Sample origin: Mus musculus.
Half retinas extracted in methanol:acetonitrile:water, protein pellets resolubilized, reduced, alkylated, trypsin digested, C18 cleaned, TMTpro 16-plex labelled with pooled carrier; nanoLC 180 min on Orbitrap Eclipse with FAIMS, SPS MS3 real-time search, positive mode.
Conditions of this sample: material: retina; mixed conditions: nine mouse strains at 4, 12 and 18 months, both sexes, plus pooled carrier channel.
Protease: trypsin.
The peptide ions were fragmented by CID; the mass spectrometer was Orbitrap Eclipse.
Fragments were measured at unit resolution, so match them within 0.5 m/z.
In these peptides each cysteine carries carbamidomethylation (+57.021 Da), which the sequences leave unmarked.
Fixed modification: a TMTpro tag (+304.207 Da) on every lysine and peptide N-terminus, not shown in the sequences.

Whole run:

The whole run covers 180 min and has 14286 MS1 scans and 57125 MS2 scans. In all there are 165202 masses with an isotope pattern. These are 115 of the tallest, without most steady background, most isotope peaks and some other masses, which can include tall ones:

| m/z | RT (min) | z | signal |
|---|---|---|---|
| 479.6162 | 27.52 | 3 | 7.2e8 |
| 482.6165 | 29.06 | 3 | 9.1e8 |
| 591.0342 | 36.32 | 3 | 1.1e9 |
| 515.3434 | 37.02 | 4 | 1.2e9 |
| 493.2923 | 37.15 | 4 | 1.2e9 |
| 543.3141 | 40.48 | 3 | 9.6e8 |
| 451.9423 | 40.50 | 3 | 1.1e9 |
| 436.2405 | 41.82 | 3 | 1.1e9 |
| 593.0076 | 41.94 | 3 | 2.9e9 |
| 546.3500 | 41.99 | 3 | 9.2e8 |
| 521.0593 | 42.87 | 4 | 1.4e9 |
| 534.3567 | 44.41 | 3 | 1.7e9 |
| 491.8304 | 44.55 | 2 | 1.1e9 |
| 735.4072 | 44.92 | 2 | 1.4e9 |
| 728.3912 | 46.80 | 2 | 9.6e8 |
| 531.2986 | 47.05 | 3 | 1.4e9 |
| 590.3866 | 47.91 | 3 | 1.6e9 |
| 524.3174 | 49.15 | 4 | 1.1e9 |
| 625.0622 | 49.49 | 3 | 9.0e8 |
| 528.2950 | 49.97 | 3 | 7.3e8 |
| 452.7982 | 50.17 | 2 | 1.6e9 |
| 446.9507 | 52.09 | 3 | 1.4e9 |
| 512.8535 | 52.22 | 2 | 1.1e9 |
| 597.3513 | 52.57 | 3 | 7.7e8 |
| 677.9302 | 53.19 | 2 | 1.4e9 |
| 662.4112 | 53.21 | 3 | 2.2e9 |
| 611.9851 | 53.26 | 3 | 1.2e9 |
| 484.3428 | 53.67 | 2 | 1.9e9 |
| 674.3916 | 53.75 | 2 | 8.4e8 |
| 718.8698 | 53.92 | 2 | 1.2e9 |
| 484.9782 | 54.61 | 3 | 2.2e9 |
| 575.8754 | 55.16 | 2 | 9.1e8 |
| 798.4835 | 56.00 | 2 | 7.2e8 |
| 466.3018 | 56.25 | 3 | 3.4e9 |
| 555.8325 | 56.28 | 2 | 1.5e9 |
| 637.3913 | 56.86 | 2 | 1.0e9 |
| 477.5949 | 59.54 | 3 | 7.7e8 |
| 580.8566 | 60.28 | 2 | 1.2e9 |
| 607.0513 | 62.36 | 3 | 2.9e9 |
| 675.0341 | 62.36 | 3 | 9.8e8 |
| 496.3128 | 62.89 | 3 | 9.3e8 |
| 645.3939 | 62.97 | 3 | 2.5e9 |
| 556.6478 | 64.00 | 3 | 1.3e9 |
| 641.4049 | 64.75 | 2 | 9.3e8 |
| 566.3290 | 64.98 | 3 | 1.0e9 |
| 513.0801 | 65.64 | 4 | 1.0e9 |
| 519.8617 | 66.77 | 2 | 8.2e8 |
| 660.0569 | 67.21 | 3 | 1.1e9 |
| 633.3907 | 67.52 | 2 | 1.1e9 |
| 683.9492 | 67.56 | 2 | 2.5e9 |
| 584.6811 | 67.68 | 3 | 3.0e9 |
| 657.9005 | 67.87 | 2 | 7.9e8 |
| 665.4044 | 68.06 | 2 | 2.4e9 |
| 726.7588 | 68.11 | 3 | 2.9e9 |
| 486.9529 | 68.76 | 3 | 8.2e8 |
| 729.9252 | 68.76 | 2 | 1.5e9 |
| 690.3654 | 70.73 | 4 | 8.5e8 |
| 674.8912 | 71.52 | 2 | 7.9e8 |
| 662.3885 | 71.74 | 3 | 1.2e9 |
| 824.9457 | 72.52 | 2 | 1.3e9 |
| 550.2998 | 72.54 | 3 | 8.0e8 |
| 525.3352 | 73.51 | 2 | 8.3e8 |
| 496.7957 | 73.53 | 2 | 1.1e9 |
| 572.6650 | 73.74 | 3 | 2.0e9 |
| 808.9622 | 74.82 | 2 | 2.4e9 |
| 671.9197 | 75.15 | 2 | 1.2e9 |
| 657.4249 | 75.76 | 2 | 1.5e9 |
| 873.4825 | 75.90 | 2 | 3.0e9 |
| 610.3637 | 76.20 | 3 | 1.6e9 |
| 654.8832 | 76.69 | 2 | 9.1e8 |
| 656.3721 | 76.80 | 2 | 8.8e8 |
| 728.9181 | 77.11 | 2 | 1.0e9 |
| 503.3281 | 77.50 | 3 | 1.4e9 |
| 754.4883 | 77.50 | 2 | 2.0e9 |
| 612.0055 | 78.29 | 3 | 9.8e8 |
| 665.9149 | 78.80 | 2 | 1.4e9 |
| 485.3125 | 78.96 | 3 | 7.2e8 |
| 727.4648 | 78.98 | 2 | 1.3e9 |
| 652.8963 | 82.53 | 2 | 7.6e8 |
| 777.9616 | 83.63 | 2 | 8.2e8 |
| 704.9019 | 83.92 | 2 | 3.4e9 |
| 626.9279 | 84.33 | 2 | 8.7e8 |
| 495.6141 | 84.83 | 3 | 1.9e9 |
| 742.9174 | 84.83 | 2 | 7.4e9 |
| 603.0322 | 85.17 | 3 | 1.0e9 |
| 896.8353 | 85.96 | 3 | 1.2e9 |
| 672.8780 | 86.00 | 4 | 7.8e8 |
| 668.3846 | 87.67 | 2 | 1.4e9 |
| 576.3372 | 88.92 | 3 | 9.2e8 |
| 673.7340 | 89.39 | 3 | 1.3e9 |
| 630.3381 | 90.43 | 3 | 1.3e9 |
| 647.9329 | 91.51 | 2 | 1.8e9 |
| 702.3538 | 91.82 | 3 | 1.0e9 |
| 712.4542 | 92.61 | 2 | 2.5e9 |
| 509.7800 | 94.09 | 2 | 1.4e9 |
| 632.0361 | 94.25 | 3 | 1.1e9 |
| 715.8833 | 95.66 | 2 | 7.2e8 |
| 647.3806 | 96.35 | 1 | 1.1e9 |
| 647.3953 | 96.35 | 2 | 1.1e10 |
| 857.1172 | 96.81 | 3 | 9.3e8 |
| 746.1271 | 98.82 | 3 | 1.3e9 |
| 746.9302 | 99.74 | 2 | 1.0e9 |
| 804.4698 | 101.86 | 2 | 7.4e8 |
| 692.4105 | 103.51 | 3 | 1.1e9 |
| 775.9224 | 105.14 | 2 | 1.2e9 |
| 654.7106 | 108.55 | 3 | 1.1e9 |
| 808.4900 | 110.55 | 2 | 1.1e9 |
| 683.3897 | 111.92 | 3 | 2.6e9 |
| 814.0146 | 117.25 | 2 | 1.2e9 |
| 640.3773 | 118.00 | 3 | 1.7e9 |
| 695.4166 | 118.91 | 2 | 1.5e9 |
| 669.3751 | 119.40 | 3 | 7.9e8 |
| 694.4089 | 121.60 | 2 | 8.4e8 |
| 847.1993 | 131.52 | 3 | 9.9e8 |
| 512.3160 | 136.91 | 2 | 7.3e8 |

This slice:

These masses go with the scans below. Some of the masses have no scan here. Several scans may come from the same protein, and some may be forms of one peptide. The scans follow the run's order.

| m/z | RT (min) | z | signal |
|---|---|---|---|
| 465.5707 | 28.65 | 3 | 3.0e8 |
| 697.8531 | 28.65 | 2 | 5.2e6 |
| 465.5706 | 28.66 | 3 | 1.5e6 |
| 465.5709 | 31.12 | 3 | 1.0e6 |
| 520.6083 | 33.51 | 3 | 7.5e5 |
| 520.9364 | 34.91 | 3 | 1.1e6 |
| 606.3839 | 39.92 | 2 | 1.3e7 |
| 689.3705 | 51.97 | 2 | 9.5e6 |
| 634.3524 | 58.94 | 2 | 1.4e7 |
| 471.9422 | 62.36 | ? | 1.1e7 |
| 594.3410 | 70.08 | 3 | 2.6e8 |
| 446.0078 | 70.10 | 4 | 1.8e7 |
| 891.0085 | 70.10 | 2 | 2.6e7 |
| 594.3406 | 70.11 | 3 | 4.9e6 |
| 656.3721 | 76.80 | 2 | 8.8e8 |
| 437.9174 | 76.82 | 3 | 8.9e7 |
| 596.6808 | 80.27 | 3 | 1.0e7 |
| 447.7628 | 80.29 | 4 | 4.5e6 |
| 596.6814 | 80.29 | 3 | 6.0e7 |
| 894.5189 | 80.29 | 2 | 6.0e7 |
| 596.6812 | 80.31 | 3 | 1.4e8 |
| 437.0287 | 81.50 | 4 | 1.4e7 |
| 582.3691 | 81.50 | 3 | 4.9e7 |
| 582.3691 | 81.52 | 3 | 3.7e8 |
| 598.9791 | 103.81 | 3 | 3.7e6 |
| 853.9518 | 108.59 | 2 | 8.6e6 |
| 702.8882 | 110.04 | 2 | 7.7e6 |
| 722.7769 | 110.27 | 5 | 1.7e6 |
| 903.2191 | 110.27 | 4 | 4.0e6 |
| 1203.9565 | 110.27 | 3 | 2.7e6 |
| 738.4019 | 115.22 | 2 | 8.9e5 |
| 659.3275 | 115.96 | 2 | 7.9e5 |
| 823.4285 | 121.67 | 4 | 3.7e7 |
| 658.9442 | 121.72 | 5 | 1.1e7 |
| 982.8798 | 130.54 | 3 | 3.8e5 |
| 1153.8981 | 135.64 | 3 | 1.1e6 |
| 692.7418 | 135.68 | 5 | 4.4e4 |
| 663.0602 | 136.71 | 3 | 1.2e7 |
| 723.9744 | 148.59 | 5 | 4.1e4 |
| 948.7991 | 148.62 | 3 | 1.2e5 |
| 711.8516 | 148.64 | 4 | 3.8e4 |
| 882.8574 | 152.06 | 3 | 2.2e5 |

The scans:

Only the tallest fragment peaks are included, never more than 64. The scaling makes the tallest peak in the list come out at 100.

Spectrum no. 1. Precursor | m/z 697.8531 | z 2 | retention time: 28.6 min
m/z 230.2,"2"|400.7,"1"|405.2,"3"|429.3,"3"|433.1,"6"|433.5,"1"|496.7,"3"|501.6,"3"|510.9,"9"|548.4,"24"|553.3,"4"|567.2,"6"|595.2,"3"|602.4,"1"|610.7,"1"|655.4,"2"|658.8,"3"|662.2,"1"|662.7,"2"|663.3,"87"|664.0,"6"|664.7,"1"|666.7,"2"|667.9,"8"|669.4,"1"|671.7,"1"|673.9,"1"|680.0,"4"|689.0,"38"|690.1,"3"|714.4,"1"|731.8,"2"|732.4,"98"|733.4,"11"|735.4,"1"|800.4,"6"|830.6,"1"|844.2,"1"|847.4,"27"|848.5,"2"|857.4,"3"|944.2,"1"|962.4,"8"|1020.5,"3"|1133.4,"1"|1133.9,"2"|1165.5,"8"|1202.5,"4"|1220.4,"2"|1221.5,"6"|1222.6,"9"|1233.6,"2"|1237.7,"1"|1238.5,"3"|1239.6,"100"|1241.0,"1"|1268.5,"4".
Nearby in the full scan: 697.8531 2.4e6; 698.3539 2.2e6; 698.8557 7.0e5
Proposed peptides:
1) QDDHGYISR - 0.99
Protein: Alpha-crystallin A chain (Cryaa, P24622)
Ion assignments: a1 405.2, b5++ 429.3, b1 433.1, b6++ 510.9, b2 548.4, y5 595.2, b3 663.3, p-H2O++ 689.0, y6 732.4, y6 isotope 733.4, b4 800.4, y7 847.4, y7 isotope 848.5, b5 857.4, y8 962.4, b6 1020.5, b8-H2O 1202.5

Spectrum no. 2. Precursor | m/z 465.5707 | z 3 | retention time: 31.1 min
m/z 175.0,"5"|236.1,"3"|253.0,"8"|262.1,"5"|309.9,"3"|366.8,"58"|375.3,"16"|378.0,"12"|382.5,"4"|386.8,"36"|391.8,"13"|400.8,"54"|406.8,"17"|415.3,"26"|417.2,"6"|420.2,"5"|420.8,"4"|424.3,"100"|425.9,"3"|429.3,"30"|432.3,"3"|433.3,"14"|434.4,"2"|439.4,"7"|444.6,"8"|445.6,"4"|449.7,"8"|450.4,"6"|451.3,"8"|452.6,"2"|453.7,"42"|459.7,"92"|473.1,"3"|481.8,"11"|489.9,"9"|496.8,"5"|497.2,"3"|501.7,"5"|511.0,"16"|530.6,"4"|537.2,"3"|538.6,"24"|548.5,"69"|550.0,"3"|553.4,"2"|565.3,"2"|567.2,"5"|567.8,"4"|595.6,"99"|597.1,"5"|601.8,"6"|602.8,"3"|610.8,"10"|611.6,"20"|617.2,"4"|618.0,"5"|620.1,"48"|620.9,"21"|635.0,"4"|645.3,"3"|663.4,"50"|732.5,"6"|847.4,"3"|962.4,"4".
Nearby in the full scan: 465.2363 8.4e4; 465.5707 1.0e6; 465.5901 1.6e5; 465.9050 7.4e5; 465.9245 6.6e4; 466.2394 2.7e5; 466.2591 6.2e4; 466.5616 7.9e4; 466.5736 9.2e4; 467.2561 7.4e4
Same neutral mass as scan 1, at another charge, but 2 min later. The peaks in common include that scan's b2, b3, b5++, b6++, y5, y6, y7 and y8.
Proposed peptides:
1) QDDHGYISR - 0.99
Protein: Alpha-crystallin A chain (Cryaa, P24622)
Ion assignments: y6++ 366.8, y3 375.3, b4-H2O++ 391.8, b4++ 400.8, y7-H2O++ 415.3, y7++ 424.3, b5++ 429.3, b1 433.3, b1 isotope 434.4, p-H2O+++ 459.7, y8++ 481.8, b6++ 511.0, y4 538.6, b2 548.5, y5 595.6, b8++ 610.8, b3 663.4, y6 732.5, y7 847.4, y8 962.4

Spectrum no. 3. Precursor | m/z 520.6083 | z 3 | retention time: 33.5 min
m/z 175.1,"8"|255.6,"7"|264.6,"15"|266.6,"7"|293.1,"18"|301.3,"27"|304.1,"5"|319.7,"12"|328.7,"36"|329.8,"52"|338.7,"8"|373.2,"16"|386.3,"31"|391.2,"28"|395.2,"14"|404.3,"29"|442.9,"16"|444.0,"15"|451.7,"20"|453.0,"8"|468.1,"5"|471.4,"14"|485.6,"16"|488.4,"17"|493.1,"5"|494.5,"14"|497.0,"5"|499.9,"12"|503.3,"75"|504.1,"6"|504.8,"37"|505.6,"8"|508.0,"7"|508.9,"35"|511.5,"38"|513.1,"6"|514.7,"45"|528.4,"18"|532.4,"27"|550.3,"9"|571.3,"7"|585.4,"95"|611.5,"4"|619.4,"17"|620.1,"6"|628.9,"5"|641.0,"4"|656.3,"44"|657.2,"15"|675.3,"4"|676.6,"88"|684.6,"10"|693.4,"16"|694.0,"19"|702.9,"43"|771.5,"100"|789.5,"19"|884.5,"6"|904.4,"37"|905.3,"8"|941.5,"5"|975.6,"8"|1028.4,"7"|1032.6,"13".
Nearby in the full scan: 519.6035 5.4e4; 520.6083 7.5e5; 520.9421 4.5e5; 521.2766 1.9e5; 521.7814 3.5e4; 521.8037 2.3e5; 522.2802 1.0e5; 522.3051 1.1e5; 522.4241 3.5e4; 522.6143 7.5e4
Proposed peptides:
1) VQSGLDAGHSER - 0.99
Protein: Alpha-crystallin A chain (Cryaa, P24622)
Ion assignments: y1 175.1, y4++ 264.6, y5++ 293.1, y2 304.1, y6-H2O++ 319.7, y6++ 328.7, y3-H2O 373.2, y7++ 386.3, y3 391.2, b1 404.3, y8++ 442.9, b6++ 453.0, y9++ 471.4, b7++ 488.4, b8-H2O++ 508.0, y4 528.4, b2 532.4, y5 or b9++ 585.4, b3 619.4, b10++ 628.9, y6 656.3, y6 isotope 657.2, b4 676.6, b11-H2O++ 684.6, b11++ 693.4, y7 771.5, b5 789.5, y8 884.5, b6 904.4, b6 isotope 905.3, y9 941.5, b7 975.6, y10 1028.4, b8 1032.6

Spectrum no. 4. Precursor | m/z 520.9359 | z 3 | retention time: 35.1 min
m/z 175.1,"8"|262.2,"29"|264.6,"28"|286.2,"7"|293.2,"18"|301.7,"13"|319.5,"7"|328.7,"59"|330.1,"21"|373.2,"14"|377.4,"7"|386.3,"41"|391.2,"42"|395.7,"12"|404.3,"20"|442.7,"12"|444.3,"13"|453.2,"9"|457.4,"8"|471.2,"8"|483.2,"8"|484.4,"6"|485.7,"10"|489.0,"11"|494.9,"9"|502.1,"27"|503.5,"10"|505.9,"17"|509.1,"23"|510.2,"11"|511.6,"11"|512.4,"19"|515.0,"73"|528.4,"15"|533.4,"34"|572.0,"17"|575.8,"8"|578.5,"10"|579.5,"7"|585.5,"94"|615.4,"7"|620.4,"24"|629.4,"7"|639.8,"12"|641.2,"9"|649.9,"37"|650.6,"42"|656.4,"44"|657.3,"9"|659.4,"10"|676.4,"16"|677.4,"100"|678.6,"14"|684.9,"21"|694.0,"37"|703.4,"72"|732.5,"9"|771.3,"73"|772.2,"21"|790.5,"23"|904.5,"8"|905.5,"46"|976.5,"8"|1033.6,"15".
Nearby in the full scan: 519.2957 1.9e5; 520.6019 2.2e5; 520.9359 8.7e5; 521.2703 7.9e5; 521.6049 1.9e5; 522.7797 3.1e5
Against scan 3, this peptide measures about 0.98 Da heavier. The peaks in common include that scan's y4, y5++, y6, y6++, y7, y7++, y8++ and y9++.
Proposed peptides:
1) VQ[+0.9840]SGLDAGHSER - 0.99
Protein: Alpha-crystallin A chain (Cryaa, P24622)
Ion assignments: y1 175.1, y2-H2O 286.2, y5++ 293.2, y6++ 328.7, y3-H2O 373.2, y7-H2O++ 377.4, y7++ 386.3, y3 391.2, b1 404.3, y8++ 442.7, b6-H2O++ 444.3, b6++ 453.2, y9++ 471.2, b7++ 489.0, y4 528.4, b2 533.4, y5 or b9++ 585.5, b3 or b10-H2O++ 620.4, b10++ 629.4, y6 656.4, y6 isotope 657.3, b4-H2O 659.4, b4 677.4, b4 isotope 678.6, b11-H2O++ 684.9, b11++ 694.0, y7 771.3, y7 isotope 772.2, b5 790.5, b6 905.5, b7 976.5, b8 1033.6

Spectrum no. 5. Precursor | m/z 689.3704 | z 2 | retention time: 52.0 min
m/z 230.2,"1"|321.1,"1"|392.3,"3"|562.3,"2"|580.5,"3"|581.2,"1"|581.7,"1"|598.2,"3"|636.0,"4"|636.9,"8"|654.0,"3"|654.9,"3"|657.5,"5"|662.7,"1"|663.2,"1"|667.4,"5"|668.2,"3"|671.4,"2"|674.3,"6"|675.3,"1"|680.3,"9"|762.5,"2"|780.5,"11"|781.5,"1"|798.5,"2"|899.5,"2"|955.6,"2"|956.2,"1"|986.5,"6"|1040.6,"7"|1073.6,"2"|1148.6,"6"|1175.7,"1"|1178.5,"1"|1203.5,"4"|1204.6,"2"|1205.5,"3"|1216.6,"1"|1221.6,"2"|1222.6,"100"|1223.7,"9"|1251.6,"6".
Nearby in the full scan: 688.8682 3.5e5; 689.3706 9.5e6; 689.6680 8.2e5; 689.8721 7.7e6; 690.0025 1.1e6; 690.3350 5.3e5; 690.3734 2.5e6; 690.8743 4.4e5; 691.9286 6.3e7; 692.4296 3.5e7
Proposed peptides:
1) SSTISPYYR - 0.99
Protein: Alpha-crystallin A chain (Cryaa, P24622)
Ion assignments: b1 392.3, b3-H2O 562.3, b3 580.5, y4 598.2, y5-H2O 667.4, p-H2O++ 680.3, b5-H2O 762.5, b5 780.5, b5 isotope 781.5, y7 899.5, y8 986.5, b7 1040.6, b8 1203.5, b8 isotope 1204.6

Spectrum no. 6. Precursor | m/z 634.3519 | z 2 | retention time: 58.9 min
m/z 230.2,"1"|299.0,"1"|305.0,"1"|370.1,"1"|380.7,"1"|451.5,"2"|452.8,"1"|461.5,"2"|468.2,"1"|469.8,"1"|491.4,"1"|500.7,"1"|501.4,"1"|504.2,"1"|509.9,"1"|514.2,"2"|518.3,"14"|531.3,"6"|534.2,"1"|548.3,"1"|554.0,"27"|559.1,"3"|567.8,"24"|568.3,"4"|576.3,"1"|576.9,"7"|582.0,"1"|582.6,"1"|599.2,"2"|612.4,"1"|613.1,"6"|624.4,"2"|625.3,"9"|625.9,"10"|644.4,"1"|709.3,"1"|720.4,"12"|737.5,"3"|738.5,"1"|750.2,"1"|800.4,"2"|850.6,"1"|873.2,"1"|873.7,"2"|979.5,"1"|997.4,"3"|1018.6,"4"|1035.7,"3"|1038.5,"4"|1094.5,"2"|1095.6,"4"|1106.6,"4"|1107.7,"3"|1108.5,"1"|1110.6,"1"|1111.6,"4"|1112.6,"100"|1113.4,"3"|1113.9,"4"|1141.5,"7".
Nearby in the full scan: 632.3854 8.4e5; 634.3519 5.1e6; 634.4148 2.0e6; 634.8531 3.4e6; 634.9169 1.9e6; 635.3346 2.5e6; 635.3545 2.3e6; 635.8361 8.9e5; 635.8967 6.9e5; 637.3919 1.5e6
Proposed peptides:
1) YRLPSNVD - 0.99
Protein: Alpha-crystallin A chain (Cryaa, P24622)
Ion assignments: b5++ 461.5, y5-NH3 514.2, b6++ 518.3, y5 531.3, b7++ 567.8, p-H2O++ 625.3, b3-NH3 720.4, b3 737.5, b3 isotope 738.5, b6-NH3 1018.6, b6 1035.7, a7 1106.6

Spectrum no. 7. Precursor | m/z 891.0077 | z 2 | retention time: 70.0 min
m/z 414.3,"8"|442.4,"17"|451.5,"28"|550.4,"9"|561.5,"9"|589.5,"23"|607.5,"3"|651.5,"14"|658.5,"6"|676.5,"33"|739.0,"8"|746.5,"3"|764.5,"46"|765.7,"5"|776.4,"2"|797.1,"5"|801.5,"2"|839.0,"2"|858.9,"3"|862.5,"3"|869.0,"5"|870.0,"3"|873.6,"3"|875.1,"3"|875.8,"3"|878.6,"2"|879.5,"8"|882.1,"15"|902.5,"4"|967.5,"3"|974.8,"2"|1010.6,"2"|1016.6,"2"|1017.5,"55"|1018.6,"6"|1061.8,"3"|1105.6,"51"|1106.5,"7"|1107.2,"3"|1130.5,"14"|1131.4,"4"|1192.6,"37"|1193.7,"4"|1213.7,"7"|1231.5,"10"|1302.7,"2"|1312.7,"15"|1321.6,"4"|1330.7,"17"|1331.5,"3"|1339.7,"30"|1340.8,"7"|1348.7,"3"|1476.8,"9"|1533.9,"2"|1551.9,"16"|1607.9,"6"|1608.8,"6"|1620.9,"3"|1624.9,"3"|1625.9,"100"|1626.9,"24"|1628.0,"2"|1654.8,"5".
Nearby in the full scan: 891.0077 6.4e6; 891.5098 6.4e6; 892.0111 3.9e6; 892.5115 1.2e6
Proposed peptides:
1) HFSPEDLTVK - 0.99
Protein: Alpha-crystallin A chain (Cryaa, P24622)
Ion assignments: a1 414.3, b1 442.4, y1 451.5, y2 550.4, a2 561.5, b2 589.5, y3 651.5, b3-H2O 658.5, b3 676.5, y4-H2O 746.5, y4 764.5, y5-NH3 862.5, y5 879.5, p-H2O++ 882.1, b5 902.5, b6 1017.5, b6 isotope 1018.6, y7 1105.6, y7 isotope 1106.5, b7 1130.5, b7 isotope 1131.4, y8 1192.6, y8 isotope 1193.7, b8-H2O 1213.7, b8 1231.5, a9 1302.7, b9-H2O 1312.7, y9-H2O 1321.6, b9 1330.7, y9 1339.7, y9 isotope 1340.8

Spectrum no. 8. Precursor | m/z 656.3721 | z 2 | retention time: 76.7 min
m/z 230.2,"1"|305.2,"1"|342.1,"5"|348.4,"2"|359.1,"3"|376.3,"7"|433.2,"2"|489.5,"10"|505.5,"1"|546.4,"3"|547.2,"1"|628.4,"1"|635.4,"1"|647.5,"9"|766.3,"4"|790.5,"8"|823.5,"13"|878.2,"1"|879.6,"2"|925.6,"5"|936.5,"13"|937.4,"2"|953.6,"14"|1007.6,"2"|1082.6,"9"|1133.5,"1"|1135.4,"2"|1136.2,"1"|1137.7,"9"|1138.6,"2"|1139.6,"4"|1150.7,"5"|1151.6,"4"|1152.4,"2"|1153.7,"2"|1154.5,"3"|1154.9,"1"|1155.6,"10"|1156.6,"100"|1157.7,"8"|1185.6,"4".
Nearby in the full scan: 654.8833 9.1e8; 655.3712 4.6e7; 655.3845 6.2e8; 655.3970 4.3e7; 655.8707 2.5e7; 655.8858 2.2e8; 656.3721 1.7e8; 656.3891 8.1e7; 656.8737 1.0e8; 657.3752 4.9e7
Proposed peptides:
1) ALGPFYPSR - 0.99
Protein: Alpha-crystallin A chain (Cryaa, P24622)
Ion assignments: y3-NH3 342.1, y3 359.1, b1 376.3, b2 489.5, b3 546.4, b3 isotope 547.2, p-H2O++ 647.5, y6 766.3, b5 790.5, y7 823.5, a6 925.6, y8 936.5, y8 isotope 937.4, b6 953.6, b8 1137.7, b8 isotope 1138.6

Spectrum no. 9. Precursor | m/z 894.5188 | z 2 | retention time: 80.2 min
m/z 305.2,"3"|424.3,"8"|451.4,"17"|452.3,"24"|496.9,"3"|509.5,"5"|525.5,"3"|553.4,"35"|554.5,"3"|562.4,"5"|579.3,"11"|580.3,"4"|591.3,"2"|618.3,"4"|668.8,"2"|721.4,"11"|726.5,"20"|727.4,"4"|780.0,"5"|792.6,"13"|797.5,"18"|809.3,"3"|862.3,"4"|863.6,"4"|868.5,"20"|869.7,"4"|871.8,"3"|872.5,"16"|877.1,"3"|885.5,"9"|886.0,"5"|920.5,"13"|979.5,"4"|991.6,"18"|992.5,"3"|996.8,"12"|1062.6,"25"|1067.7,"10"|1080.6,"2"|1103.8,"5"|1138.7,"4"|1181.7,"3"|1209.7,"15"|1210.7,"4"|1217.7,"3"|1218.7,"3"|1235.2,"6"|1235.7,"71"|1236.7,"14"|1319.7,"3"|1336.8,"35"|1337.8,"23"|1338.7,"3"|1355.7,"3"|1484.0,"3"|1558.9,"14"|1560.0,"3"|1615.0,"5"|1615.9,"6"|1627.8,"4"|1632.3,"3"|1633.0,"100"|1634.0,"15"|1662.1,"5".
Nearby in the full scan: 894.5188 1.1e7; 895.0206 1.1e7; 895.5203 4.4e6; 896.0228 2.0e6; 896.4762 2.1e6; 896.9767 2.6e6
Proposed peptides:
1) FTPAAQAAFQK - 0.99
Protein: Hemoglobin subunit beta-1 (Hbb-b1, P02088) (or a close relative)
Ion assignments: a1 424.3, y1 451.4, b1 452.3, a2 525.5, b2 553.4, b2 isotope 554.5, y2-NH3 562.4, y2 579.3, y2 isotope 580.3, b4 721.4, y3 726.5, y3 isotope 727.4, b5 792.6, y4 797.5, y5 868.5, y5 isotope 869.7, p-H2O++ 885.5, b6 920.5, y6-NH3 979.5, b7 991.6, b7 isotope 992.5, y6 996.8, b8 1062.6, y7 1067.7, y8 1138.7, a9 1181.7, b9 1209.7, b9 isotope 1210.7, y9-H2O 1217.7, y9-NH3 1218.7, y9 1235.7, y9 isotope 1236.7, y10 1336.8

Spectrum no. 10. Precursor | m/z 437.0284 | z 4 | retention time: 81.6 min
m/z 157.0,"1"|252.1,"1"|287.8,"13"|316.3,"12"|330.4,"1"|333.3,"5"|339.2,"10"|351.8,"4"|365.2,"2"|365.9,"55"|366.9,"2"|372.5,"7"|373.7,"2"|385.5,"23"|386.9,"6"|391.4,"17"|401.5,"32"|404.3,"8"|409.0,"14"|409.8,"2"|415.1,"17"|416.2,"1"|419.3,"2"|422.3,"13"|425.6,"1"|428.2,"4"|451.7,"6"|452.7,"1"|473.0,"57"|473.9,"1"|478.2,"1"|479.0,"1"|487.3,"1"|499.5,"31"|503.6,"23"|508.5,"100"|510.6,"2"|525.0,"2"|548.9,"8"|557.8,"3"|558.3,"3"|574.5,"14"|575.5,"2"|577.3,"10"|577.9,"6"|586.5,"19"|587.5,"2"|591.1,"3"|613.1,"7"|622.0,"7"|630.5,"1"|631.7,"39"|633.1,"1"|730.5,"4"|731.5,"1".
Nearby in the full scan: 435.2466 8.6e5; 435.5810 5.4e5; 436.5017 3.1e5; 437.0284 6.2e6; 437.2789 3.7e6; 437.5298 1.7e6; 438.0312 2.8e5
Proposed peptides:
1) VVAGVATALAHK - 0.99
Protein: Hemoglobin subunit beta-1 (Hbb-b1, P02088) (or a close relative)
Ion assignments: b3++ 287.8, b5++ 365.9, y4++ 386.9, y9+++ 391.4, b6++ 401.5, b1 404.3, y10+++ 415.1, y5++ 422.3, y6++ 473.0, y7-H2O++ 499.5, b2 503.6, y7++ 508.5, y8++ 558.3, b3 574.5, b3 isotope 575.5, y9++ 586.5, y10-H2O++ 613.1, y10++ 622.0, b4 631.7, b5 730.5, b5 isotope 731.5

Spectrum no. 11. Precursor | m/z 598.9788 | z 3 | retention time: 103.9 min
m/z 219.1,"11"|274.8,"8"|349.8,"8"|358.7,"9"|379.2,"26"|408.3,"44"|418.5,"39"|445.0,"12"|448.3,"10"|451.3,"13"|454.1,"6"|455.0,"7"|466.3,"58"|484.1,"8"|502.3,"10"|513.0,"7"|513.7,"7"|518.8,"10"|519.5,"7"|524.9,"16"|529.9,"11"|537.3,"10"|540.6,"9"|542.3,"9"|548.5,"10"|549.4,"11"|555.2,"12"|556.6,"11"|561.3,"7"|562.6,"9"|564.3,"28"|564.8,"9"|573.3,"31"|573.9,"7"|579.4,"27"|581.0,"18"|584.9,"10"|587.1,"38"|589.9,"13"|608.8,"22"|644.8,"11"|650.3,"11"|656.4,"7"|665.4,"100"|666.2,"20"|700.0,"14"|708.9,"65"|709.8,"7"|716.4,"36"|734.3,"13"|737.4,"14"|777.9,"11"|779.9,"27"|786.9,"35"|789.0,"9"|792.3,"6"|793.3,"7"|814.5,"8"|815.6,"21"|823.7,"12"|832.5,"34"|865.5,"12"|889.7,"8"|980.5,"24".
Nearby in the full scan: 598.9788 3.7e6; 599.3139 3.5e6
Proposed peptides:
1) LPSNVDQSALSCSL - 0.99
Protein: Alpha-crystallin A chain (Cryaa, P24622)
Ion assignments: y2 219.1, y3 379.2, b5++ 408.3, b1 418.5, y4 466.3, b7++ 529.9, y5-H2O 561.3, b8++ 573.3, y5 579.4, b9++ 608.8, y6 650.3, b10-H2O++ 656.4, b10++ 665.4, b11-H2O++ 700.0, b11++ 708.9, b4 716.4, y7 737.4, b12++ 789.0, b5 815.6, b13-H2O++ 823.7, b13++ 832.5, y8 865.5, y9 980.5

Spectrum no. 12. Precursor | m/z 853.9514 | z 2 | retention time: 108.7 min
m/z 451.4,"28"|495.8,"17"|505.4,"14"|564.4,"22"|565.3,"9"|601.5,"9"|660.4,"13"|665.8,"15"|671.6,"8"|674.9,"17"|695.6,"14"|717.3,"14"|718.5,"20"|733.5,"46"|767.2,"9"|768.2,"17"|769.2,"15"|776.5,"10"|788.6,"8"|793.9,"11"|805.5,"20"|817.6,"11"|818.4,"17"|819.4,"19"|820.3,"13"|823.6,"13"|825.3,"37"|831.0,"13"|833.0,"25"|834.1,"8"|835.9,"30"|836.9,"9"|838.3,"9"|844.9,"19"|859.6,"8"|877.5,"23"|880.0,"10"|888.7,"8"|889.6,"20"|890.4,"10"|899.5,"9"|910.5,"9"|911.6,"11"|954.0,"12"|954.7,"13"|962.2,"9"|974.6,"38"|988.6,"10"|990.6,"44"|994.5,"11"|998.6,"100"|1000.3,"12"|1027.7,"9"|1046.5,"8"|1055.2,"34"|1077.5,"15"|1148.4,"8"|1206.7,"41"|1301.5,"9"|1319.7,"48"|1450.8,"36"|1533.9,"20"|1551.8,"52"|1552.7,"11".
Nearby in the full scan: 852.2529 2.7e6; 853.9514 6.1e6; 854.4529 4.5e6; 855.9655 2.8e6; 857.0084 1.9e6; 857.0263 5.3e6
Proposed peptides:
1) TVLDSGISELMTH - 0.99
Protein: Alpha-crystallin A chain (Cryaa, P24622)
Ion assignments: b2 505.4, y6 717.3, b4 733.5, p-H2O++ 844.9, b6-H2O 859.6, b6 877.5, y9 974.6, b7 990.6, b8 1077.5, b9 1206.7, b10 1319.7, b11 1450.8, b12-H2O 1533.9, b12 1551.8, b12 isotope 1552.7

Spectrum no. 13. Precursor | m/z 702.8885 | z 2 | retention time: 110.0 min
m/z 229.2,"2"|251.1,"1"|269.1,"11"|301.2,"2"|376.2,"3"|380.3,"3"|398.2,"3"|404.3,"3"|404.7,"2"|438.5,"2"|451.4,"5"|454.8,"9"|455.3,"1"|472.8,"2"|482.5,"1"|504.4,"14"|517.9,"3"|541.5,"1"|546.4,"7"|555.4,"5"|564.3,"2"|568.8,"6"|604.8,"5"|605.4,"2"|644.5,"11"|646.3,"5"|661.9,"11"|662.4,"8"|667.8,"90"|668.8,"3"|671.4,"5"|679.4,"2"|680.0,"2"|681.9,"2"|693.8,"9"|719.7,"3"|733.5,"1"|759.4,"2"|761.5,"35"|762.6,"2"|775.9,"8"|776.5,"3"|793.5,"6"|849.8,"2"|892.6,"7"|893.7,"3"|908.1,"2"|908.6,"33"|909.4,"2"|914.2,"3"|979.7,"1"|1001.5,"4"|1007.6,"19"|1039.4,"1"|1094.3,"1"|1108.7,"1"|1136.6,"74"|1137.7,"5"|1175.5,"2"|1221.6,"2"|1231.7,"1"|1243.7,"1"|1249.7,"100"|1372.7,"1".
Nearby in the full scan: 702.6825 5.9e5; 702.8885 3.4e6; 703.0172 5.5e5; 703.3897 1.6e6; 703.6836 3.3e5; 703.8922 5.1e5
Proposed peptides:
1) VLEDFVEIH - 0.99
Protein: Alpha-crystallin A chain (Cryaa, P24622)
Ion assignments: y2 269.1, a1 376.2, y3 398.2, b1 404.3, y5 644.5, b3 646.3, p-H2O++ 693.8, b4 761.5, b4 isotope 762.6, b5 908.6, b5 isotope 909.4, y8 1001.5, b6 1007.6, b7 1136.6, b7 isotope 1137.7, b8-H2O 1231.7, b8 1249.7

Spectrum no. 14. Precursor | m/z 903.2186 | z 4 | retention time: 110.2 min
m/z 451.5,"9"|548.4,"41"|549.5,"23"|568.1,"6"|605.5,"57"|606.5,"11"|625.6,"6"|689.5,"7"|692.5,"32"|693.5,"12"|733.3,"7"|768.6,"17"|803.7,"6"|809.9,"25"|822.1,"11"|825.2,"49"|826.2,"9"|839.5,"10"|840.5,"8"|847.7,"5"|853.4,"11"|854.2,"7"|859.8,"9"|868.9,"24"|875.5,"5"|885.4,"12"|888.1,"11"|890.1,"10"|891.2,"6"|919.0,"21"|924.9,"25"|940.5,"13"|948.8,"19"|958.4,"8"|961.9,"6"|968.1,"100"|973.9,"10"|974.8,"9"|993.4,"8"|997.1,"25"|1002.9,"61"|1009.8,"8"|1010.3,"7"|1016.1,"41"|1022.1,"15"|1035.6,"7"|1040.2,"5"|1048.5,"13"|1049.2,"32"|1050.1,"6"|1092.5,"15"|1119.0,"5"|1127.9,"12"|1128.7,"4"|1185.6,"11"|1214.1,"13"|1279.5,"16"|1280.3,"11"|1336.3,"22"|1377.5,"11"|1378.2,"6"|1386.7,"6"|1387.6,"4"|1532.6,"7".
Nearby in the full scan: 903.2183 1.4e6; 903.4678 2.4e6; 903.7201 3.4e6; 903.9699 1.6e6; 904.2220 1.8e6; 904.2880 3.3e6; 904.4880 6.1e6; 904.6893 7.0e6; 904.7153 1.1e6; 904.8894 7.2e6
Proposed peptides:
1) YRLPSNVDQSALSCSLSADGMLTFSGPK - 0.99
Protein: Alpha-crystallin A chain (Cryaa, P24622)
Ion assignments: y1 451.5, y2 548.4, b7++ 568.1, y3 605.5, y3 isotope 606.5, b8++ 625.6, b9++ 689.5, y4 692.5, y4 isotope 693.5, b11++ 768.6, b12++ 825.2, y5 839.5, b13++ 868.9, y6 940.5, b14++ 948.8, b16++ or y27+++ 1048.5, b17++ 1092.5, b18++ 1127.9, b19++ 1185.6, b20++ 1214.1

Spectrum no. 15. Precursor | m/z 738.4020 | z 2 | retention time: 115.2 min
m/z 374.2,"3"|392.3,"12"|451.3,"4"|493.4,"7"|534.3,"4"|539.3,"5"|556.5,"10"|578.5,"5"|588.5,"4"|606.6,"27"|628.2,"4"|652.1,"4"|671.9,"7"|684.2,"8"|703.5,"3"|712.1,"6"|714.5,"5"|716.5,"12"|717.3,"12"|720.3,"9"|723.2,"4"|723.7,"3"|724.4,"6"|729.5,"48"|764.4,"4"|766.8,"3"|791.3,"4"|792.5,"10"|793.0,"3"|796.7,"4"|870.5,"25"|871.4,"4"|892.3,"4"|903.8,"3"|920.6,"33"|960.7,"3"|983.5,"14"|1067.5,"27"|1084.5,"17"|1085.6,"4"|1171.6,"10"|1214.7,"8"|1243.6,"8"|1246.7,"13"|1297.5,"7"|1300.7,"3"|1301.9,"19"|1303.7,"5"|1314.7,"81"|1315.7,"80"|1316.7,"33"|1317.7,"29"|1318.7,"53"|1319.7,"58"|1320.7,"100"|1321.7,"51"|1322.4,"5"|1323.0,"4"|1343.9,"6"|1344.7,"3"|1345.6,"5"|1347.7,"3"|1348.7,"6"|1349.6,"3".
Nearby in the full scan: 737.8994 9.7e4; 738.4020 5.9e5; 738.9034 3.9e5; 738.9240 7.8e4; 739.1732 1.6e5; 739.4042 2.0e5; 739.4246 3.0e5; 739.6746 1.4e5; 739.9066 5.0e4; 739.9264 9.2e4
Proposed peptides:
1) STIWQFFSR - 0.99
Protein: C-Jun-amino-terminal kinase-interacting protein 3 (Mapk8ip3, Q9ESN9)
Ion assignments: b1 392.3, b2 493.4, y4-NH3 539.3, y4 556.5, a3 578.5, b3-H2O 588.5, b3 606.6, y5 684.2, p-H2O++ 729.5, b4 792.5, y6 870.5, y6 isotope 871.4, b5 920.6, y7 983.5, b6 1067.5, y8 1084.5, y8 isotope 1085.6, b7 1214.7, b8 1301.9

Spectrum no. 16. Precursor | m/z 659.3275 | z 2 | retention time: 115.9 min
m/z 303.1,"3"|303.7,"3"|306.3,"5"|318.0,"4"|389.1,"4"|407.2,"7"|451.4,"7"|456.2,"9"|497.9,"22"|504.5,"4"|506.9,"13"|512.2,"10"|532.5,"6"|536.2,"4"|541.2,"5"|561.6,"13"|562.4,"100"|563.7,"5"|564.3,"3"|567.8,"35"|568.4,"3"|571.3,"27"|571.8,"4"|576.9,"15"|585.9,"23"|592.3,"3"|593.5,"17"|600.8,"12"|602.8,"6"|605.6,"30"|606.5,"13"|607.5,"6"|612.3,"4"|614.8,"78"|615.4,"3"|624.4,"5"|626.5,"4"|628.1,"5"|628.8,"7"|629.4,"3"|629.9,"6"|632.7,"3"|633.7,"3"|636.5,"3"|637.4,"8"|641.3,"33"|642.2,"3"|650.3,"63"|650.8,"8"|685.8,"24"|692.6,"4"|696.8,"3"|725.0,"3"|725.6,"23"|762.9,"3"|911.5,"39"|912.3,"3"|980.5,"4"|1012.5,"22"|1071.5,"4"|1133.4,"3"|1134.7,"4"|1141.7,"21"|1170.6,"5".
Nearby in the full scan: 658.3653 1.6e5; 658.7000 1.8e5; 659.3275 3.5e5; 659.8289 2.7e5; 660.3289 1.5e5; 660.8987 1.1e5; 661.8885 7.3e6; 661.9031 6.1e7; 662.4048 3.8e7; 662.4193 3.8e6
Proposed peptides:
1) FCIWTESA - 0.99
Protein: Large ribosomal subunit protein uL4 (Rpl4, Q9D8E6)
Ion assignments: y3 306.3, y4 407.2, y5 593.5, b2 612.3, p-H2O++ 650.3, b3 725.6, b4 911.5, b4 isotope 912.3, b5 1012.5, b6 1141.7

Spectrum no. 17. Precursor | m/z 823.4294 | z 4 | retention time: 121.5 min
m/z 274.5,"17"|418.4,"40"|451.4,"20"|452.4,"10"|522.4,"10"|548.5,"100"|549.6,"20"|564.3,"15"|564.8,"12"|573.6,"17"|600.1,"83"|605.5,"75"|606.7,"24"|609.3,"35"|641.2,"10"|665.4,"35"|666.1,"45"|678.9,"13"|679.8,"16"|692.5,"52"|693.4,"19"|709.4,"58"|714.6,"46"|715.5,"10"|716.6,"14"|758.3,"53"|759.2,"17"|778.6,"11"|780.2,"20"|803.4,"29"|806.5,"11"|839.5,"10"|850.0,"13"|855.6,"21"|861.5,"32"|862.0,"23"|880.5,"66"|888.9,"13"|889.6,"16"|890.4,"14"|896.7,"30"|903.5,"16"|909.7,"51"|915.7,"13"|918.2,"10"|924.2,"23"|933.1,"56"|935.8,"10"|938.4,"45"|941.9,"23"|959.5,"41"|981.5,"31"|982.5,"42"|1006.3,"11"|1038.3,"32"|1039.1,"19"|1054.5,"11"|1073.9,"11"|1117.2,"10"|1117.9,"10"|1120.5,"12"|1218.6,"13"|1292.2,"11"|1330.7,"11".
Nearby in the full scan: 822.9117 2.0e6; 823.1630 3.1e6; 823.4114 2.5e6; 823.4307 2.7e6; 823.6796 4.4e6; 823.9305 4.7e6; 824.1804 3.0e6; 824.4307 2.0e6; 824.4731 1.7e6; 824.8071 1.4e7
Relative to scan 14, this peptide measures about 319.16 Da lighter. Shared peaks include scan 14's y1, y2, y3, y4 and y5. Shifted by that mass, divided by the ion's charge: that scan's b20++ to 1054.5 (b18++ here).
Proposed peptides:
1) LPSNVDQSALSCSLSADGMLTFSGPK - 0.99
Protein: Alpha-crystallin A chain (Cryaa, P24622)
Ion assignments: b1 418.4, y1 451.4, y2 548.5, y2 isotope 549.6, y3 605.5, y10++ 678.9, y4 692.5, y4 isotope 693.4, y11++ 714.6, b4 716.6, y5 839.5, y15++ 938.4, y16++ 981.5, y17++ 1038.3, b18++ 1054.5, y18++ 1073.9, y19++ 1117.2

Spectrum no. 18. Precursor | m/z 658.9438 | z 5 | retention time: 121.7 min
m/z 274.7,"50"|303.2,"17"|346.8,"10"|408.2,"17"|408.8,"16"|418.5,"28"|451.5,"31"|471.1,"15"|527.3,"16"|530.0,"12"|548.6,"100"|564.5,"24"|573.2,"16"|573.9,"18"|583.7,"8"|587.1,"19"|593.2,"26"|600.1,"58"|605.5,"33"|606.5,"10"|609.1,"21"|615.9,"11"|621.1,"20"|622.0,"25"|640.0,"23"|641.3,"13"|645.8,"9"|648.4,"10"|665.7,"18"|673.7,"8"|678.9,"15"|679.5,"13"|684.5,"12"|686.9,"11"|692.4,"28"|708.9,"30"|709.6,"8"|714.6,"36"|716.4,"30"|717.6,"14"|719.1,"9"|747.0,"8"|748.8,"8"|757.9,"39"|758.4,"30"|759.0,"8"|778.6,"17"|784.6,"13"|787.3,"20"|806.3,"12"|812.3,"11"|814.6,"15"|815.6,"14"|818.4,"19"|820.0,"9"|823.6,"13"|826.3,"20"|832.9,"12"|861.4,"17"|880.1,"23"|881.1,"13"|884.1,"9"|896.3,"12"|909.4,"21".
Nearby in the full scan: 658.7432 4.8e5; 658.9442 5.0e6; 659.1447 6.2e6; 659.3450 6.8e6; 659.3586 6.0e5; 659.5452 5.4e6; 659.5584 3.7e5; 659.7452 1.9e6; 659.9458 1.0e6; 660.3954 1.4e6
Same neutral mass as scan 17, in a different charge state and at about the same time. Shared peaks include that scan's b1, b4, y1, y2, y3, y4 and y11++.
Proposed peptides:
1) LPSNVDQSALSCSLSADGMLTFSGPK - 0.99
Protein: Alpha-crystallin A chain (Cryaa, P24622)
Ion assignments: y2++ 274.7, b1 418.5, y1 451.5, y2 548.6, y3 605.5, y3 isotope 606.5, y4 692.4, y11++ 714.6, b4 716.4, y13++ 814.6, b13++ 832.9

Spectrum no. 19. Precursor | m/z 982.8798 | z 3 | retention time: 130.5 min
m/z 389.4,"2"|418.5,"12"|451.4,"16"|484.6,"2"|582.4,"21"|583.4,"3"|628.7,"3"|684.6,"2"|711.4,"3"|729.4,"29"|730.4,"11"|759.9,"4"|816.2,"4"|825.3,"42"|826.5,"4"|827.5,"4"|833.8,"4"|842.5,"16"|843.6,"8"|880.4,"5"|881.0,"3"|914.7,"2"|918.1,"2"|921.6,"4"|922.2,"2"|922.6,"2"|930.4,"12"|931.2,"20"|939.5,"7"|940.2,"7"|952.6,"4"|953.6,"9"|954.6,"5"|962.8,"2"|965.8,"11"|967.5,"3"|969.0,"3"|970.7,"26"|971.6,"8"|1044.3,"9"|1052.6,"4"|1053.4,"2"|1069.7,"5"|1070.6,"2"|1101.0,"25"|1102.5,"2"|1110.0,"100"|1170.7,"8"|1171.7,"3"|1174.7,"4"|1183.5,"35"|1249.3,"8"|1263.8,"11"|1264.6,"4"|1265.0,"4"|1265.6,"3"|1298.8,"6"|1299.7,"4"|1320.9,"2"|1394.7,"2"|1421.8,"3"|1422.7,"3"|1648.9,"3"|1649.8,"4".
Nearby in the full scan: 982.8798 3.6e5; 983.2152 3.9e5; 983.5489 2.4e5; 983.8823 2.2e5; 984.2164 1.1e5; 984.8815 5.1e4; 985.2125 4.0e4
Proposed peptides:
1) LPLAQSADYGTNLQTVQLFMK - 0.99
Protein: Spectrin beta chain, erythrocytic (Sptb, P15508)
Ion assignments: b1 418.5, y1 451.4, y2 582.4, y2 isotope 583.4, y3 729.4, y3 isotope 730.4, b13-H2O++ 816.2, b13++ 825.3, b5 827.5, y4 or y12++ 842.5, b6 914.7, b15-H2O++ 930.4, b15++ 939.5, y5-H2O 952.6, y5-NH3 953.6, y5-NH3 isotope 954.6, y5 970.7, y5 isotope 971.6, b17-H2O++ 1044.3, y6 1069.7, y6 isotope 1070.6, b18-H2O++ or b8 1101.0, b18++ 1110.0, y7 1170.7, y7 isotope 1171.7, b19++ 1183.5, b9 1263.8, y8 1298.8, y8 isotope 1299.7, b10 1320.9, b11 1421.8, b11 isotope 1422.7, b13 1648.9

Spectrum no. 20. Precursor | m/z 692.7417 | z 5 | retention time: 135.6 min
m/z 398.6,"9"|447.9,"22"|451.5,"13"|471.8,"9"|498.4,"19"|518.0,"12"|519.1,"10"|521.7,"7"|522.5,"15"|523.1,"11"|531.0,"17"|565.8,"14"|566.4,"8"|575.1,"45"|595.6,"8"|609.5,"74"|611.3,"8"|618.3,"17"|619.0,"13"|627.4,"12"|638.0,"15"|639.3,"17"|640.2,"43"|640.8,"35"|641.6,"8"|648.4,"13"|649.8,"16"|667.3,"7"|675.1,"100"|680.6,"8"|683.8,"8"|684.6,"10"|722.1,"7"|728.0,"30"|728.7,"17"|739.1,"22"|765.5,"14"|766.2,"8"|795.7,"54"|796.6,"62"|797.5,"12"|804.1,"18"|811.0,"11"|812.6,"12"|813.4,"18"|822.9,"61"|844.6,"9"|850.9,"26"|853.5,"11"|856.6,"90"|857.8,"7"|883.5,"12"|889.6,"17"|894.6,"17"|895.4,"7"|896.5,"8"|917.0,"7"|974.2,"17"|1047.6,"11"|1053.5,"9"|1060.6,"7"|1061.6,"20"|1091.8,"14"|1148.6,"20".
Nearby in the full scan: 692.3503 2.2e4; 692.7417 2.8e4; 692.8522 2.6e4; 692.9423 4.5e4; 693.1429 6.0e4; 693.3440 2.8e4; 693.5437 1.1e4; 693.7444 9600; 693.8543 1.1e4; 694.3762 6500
Proposed peptides:
1) VDEFVTGNLSFDQINQAFDLMHSGDSIR - 0.98
Protein: Alcohol dehydrogenase class-3 (Adh5, P28474)
Ion assignments: y10++ 565.8, y16+++ 611.3, y11++ 639.3, b3 648.4, b10++ 683.8, y19+++ 728.0, y13++ 739.1, y20+++ 765.5, y14++ 795.7, y22+++ 822.9, b5 894.6, b5 isotope 895.4, y17++ 974.2, y18++ or b16-H2O++ 1047.6, b8-H2O 1148.6

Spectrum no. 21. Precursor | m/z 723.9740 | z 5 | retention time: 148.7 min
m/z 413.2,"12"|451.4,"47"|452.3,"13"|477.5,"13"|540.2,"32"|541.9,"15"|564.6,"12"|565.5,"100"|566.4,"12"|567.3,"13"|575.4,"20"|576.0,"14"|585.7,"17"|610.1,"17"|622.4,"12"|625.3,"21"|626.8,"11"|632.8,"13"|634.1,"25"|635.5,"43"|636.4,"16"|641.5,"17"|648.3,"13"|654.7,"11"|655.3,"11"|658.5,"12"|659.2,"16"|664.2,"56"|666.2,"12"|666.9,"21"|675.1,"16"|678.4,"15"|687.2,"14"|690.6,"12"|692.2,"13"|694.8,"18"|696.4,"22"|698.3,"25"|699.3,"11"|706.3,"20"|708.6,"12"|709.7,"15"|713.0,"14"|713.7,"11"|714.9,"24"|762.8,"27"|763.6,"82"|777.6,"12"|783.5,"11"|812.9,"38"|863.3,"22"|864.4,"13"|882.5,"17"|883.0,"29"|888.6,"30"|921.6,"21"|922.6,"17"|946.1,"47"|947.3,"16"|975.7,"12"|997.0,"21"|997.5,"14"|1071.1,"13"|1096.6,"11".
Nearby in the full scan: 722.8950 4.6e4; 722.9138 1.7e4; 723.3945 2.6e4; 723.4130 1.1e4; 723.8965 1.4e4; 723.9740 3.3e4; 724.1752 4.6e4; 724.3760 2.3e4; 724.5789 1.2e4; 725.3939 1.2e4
Proposed peptides:
1) DFEQECGVGVVVTPEQIEEAVESTINK picked at isotope +1 - 0.90
Protein: Glutamine--tRNA ligase (Qars1, Q8BML9)
Ion assignments: y1 451.4, y1 isotope 452.3, y2 565.5, y2 isotope 566.4, b2 567.3, b8++ 635.5, y3 or b3-H2O 678.4, b3 696.4, b13++ 863.3, y14++ 946.1, b17++ or b6-NH3 1096.6

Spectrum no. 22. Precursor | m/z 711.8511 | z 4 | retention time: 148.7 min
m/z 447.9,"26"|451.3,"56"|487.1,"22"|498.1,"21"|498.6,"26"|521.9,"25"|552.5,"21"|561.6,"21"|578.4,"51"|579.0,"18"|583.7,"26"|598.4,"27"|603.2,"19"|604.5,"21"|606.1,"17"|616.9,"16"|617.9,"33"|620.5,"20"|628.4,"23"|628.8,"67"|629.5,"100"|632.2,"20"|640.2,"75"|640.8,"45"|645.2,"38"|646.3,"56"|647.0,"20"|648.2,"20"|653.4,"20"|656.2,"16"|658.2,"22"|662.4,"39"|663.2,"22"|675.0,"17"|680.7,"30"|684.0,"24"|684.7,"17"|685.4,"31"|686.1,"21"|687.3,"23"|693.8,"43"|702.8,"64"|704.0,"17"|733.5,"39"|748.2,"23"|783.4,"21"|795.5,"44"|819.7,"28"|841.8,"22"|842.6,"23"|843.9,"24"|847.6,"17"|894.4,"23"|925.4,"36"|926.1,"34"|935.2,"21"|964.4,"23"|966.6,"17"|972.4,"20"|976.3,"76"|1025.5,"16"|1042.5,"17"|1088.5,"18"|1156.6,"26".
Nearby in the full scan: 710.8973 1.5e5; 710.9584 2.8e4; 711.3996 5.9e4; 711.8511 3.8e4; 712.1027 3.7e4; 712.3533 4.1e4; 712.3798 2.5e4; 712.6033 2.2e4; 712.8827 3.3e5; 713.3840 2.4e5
Proposed peptides:
1) VDEFVTGNLSFDQINQAFDLMH - 0.90
Protein: Alcohol dehydrogenase class-3 (Adh5, P28474)
Ion assignments: a3 620.5, y5 662.4, y6 733.5, y13++ 783.4, b4 795.5, y16++ 925.4, y17++ 976.3, y18++ 1025.5, y9 1088.5

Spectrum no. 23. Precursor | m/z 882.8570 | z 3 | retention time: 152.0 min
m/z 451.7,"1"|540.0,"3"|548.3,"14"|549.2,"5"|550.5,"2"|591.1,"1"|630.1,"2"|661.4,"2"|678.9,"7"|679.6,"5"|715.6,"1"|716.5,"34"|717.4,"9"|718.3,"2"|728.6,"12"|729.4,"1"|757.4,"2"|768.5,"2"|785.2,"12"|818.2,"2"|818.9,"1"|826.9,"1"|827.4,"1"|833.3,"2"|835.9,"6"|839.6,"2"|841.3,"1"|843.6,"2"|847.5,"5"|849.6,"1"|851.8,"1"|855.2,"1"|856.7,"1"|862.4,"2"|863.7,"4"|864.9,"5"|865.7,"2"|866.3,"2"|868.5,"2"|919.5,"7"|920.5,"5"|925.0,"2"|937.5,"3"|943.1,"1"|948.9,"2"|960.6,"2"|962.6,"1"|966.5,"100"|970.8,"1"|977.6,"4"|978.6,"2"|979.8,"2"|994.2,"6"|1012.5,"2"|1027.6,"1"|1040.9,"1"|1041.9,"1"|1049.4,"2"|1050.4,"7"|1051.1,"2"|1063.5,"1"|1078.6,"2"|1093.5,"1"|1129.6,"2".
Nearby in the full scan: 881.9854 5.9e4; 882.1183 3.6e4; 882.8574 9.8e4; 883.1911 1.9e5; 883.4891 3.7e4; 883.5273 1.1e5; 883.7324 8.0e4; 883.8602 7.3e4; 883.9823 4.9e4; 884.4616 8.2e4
Proposed peptides:
1) AMAVLEPLQVVITNFPAPK - 0.90
Protein: Glutamine--tRNA ligase (Qars1, Q8BML9)
Ion assignments: y7++ 540.0, y2 548.3, y2 isotope 549.2, b10++ 678.9, y4 716.5, y4 isotope 717.4, b11++ 728.6, b12++ 785.2, y5 863.7, b6 919.5, b6 isotope 920.5, y6-NH3 960.6, b15++ 966.5, y6 977.6, y6 isotope 978.6, y7 1078.6

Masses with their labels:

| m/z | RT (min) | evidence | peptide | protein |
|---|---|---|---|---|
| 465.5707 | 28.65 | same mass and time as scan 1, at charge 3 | QDDHGYISR | Cryaa |
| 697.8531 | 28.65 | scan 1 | QDDHGYISR | Cryaa |
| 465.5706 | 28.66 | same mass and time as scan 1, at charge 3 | QDDHGYISR | Cryaa |
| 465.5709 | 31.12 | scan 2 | QDDHGYISR | Cryaa |
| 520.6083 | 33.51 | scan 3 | VQSGLDAGHSER | Cryaa |
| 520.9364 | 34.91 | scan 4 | VQ[+0.9840]SGLDAGHSER | Cryaa |
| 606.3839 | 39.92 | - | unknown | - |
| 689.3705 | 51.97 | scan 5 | SSTISPYYR | Cryaa |
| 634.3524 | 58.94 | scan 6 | YRLPSNVD | Cryaa |
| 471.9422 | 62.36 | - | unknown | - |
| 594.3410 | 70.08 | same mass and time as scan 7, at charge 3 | HFSPEDLTVK | Cryaa |
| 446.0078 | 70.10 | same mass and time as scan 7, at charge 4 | HFSPEDLTVK | Cryaa |
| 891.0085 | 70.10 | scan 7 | HFSPEDLTVK | Cryaa |
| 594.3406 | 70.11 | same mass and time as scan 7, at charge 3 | HFSPEDLTVK | Cryaa |
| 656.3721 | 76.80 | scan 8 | ALGPFYPSR | Cryaa |
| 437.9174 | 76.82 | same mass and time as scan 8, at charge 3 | ALGPFYPSR | Cryaa |
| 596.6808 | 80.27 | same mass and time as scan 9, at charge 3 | FTPAAQAAFQK | Hbb-b1 (or a close relative) |
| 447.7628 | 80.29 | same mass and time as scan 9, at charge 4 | FTPAAQAAFQK | Hbb-b1 (or a close relative) |
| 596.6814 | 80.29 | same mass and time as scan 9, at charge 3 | FTPAAQAAFQK | Hbb-b1 (or a close relative) |
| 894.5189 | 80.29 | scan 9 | FTPAAQAAFQK | Hbb-b1 (or a close relative) |
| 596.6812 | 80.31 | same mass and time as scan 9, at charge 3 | FTPAAQAAFQK | Hbb-b1 (or a close relative) |
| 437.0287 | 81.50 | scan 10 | VVAGVATALAHK | Hbb-b1 (or a close relative) |
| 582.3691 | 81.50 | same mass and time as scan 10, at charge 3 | VVAGVATALAHK | Hbb-b1 (or a close relative) |
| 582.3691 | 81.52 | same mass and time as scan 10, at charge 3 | VVAGVATALAHK | Hbb-b1 (or a close relative) |
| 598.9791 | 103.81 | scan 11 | LPSNVDQSALSCSL | Cryaa |
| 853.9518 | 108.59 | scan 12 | TVLDSGISELMTH | Cryaa |
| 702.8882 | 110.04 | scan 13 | VLEDFVEIH | Cryaa |
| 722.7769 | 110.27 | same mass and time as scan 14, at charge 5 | YRLPSNVDQSALSCSLSADGMLTFSGPK | Cryaa |
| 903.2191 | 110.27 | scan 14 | YRLPSNVDQSALSCSLSADGMLTFSGPK | Cryaa |
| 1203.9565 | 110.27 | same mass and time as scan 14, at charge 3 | YRLPSNVDQSALSCSLSADGMLTFSGPK | Cryaa |
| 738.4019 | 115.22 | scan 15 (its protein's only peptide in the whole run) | STIWQFFSR | Mapk8ip3 (rests on one peptide) |
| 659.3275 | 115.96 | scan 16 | FCIWTESA | Rpl4 |
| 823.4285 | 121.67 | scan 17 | LPSNVDQSALSCSLSADGMLTFSGPK | Cryaa |
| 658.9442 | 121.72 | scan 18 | LPSNVDQSALSCSLSADGMLTFSGPK | Cryaa |
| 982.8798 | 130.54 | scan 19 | LPLAQSADYGTNLQTVQLFMK | Sptb |
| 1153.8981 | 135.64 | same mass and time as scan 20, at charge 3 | VDEFVTGNLSFDQINQAFDLMHSGDSIR | Adh5 |
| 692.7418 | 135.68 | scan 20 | VDEFVTGNLSFDQINQAFDLMHSGDSIR | Adh5 |
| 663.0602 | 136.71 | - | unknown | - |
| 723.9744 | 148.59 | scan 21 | DFEQECGVGVVVTPEQIEEAVESTINK picked at isotope +1 | Qars1 |
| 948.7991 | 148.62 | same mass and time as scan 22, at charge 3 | VDEFVTGNLSFDQINQAFDLMH | Adh5 |
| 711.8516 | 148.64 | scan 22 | VDEFVTGNLSFDQINQAFDLMH | Adh5 |
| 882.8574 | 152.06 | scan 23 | AMAVLEPLQVVITNFPAPK | Qars1 |

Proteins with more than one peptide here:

- Scans 1, 2, 3, 4, 5, 6, 7, 8, 11, 12, 13, 14, 17 and 18: 11 peptides of Alpha-crystallin A chain (Cryaa, P24622). These scans cover residues 13-21, 41-49, 55-67, 102-120, 127-135 and 141-180 of its 196 residues.
- Scans 9 and 10: 2 peptides of Hemoglobin subunit beta-1 (Hbb-b1, P02088). These scans cover residues 123-145 of its 147 residues. Each could also come from a close relative.
- Scans 20 and 22: 2 peptides of Alcohol dehydrogenase class-3 (Adh5, P28474). These scans cover residues 342-369 of its 374 residues.
- Scans 21 and 23: 2 peptides of Glutamine--tRNA ligase (Qars1, Q8BML9). These scans cover residues 106-132 and 568-586 of its 775 residues.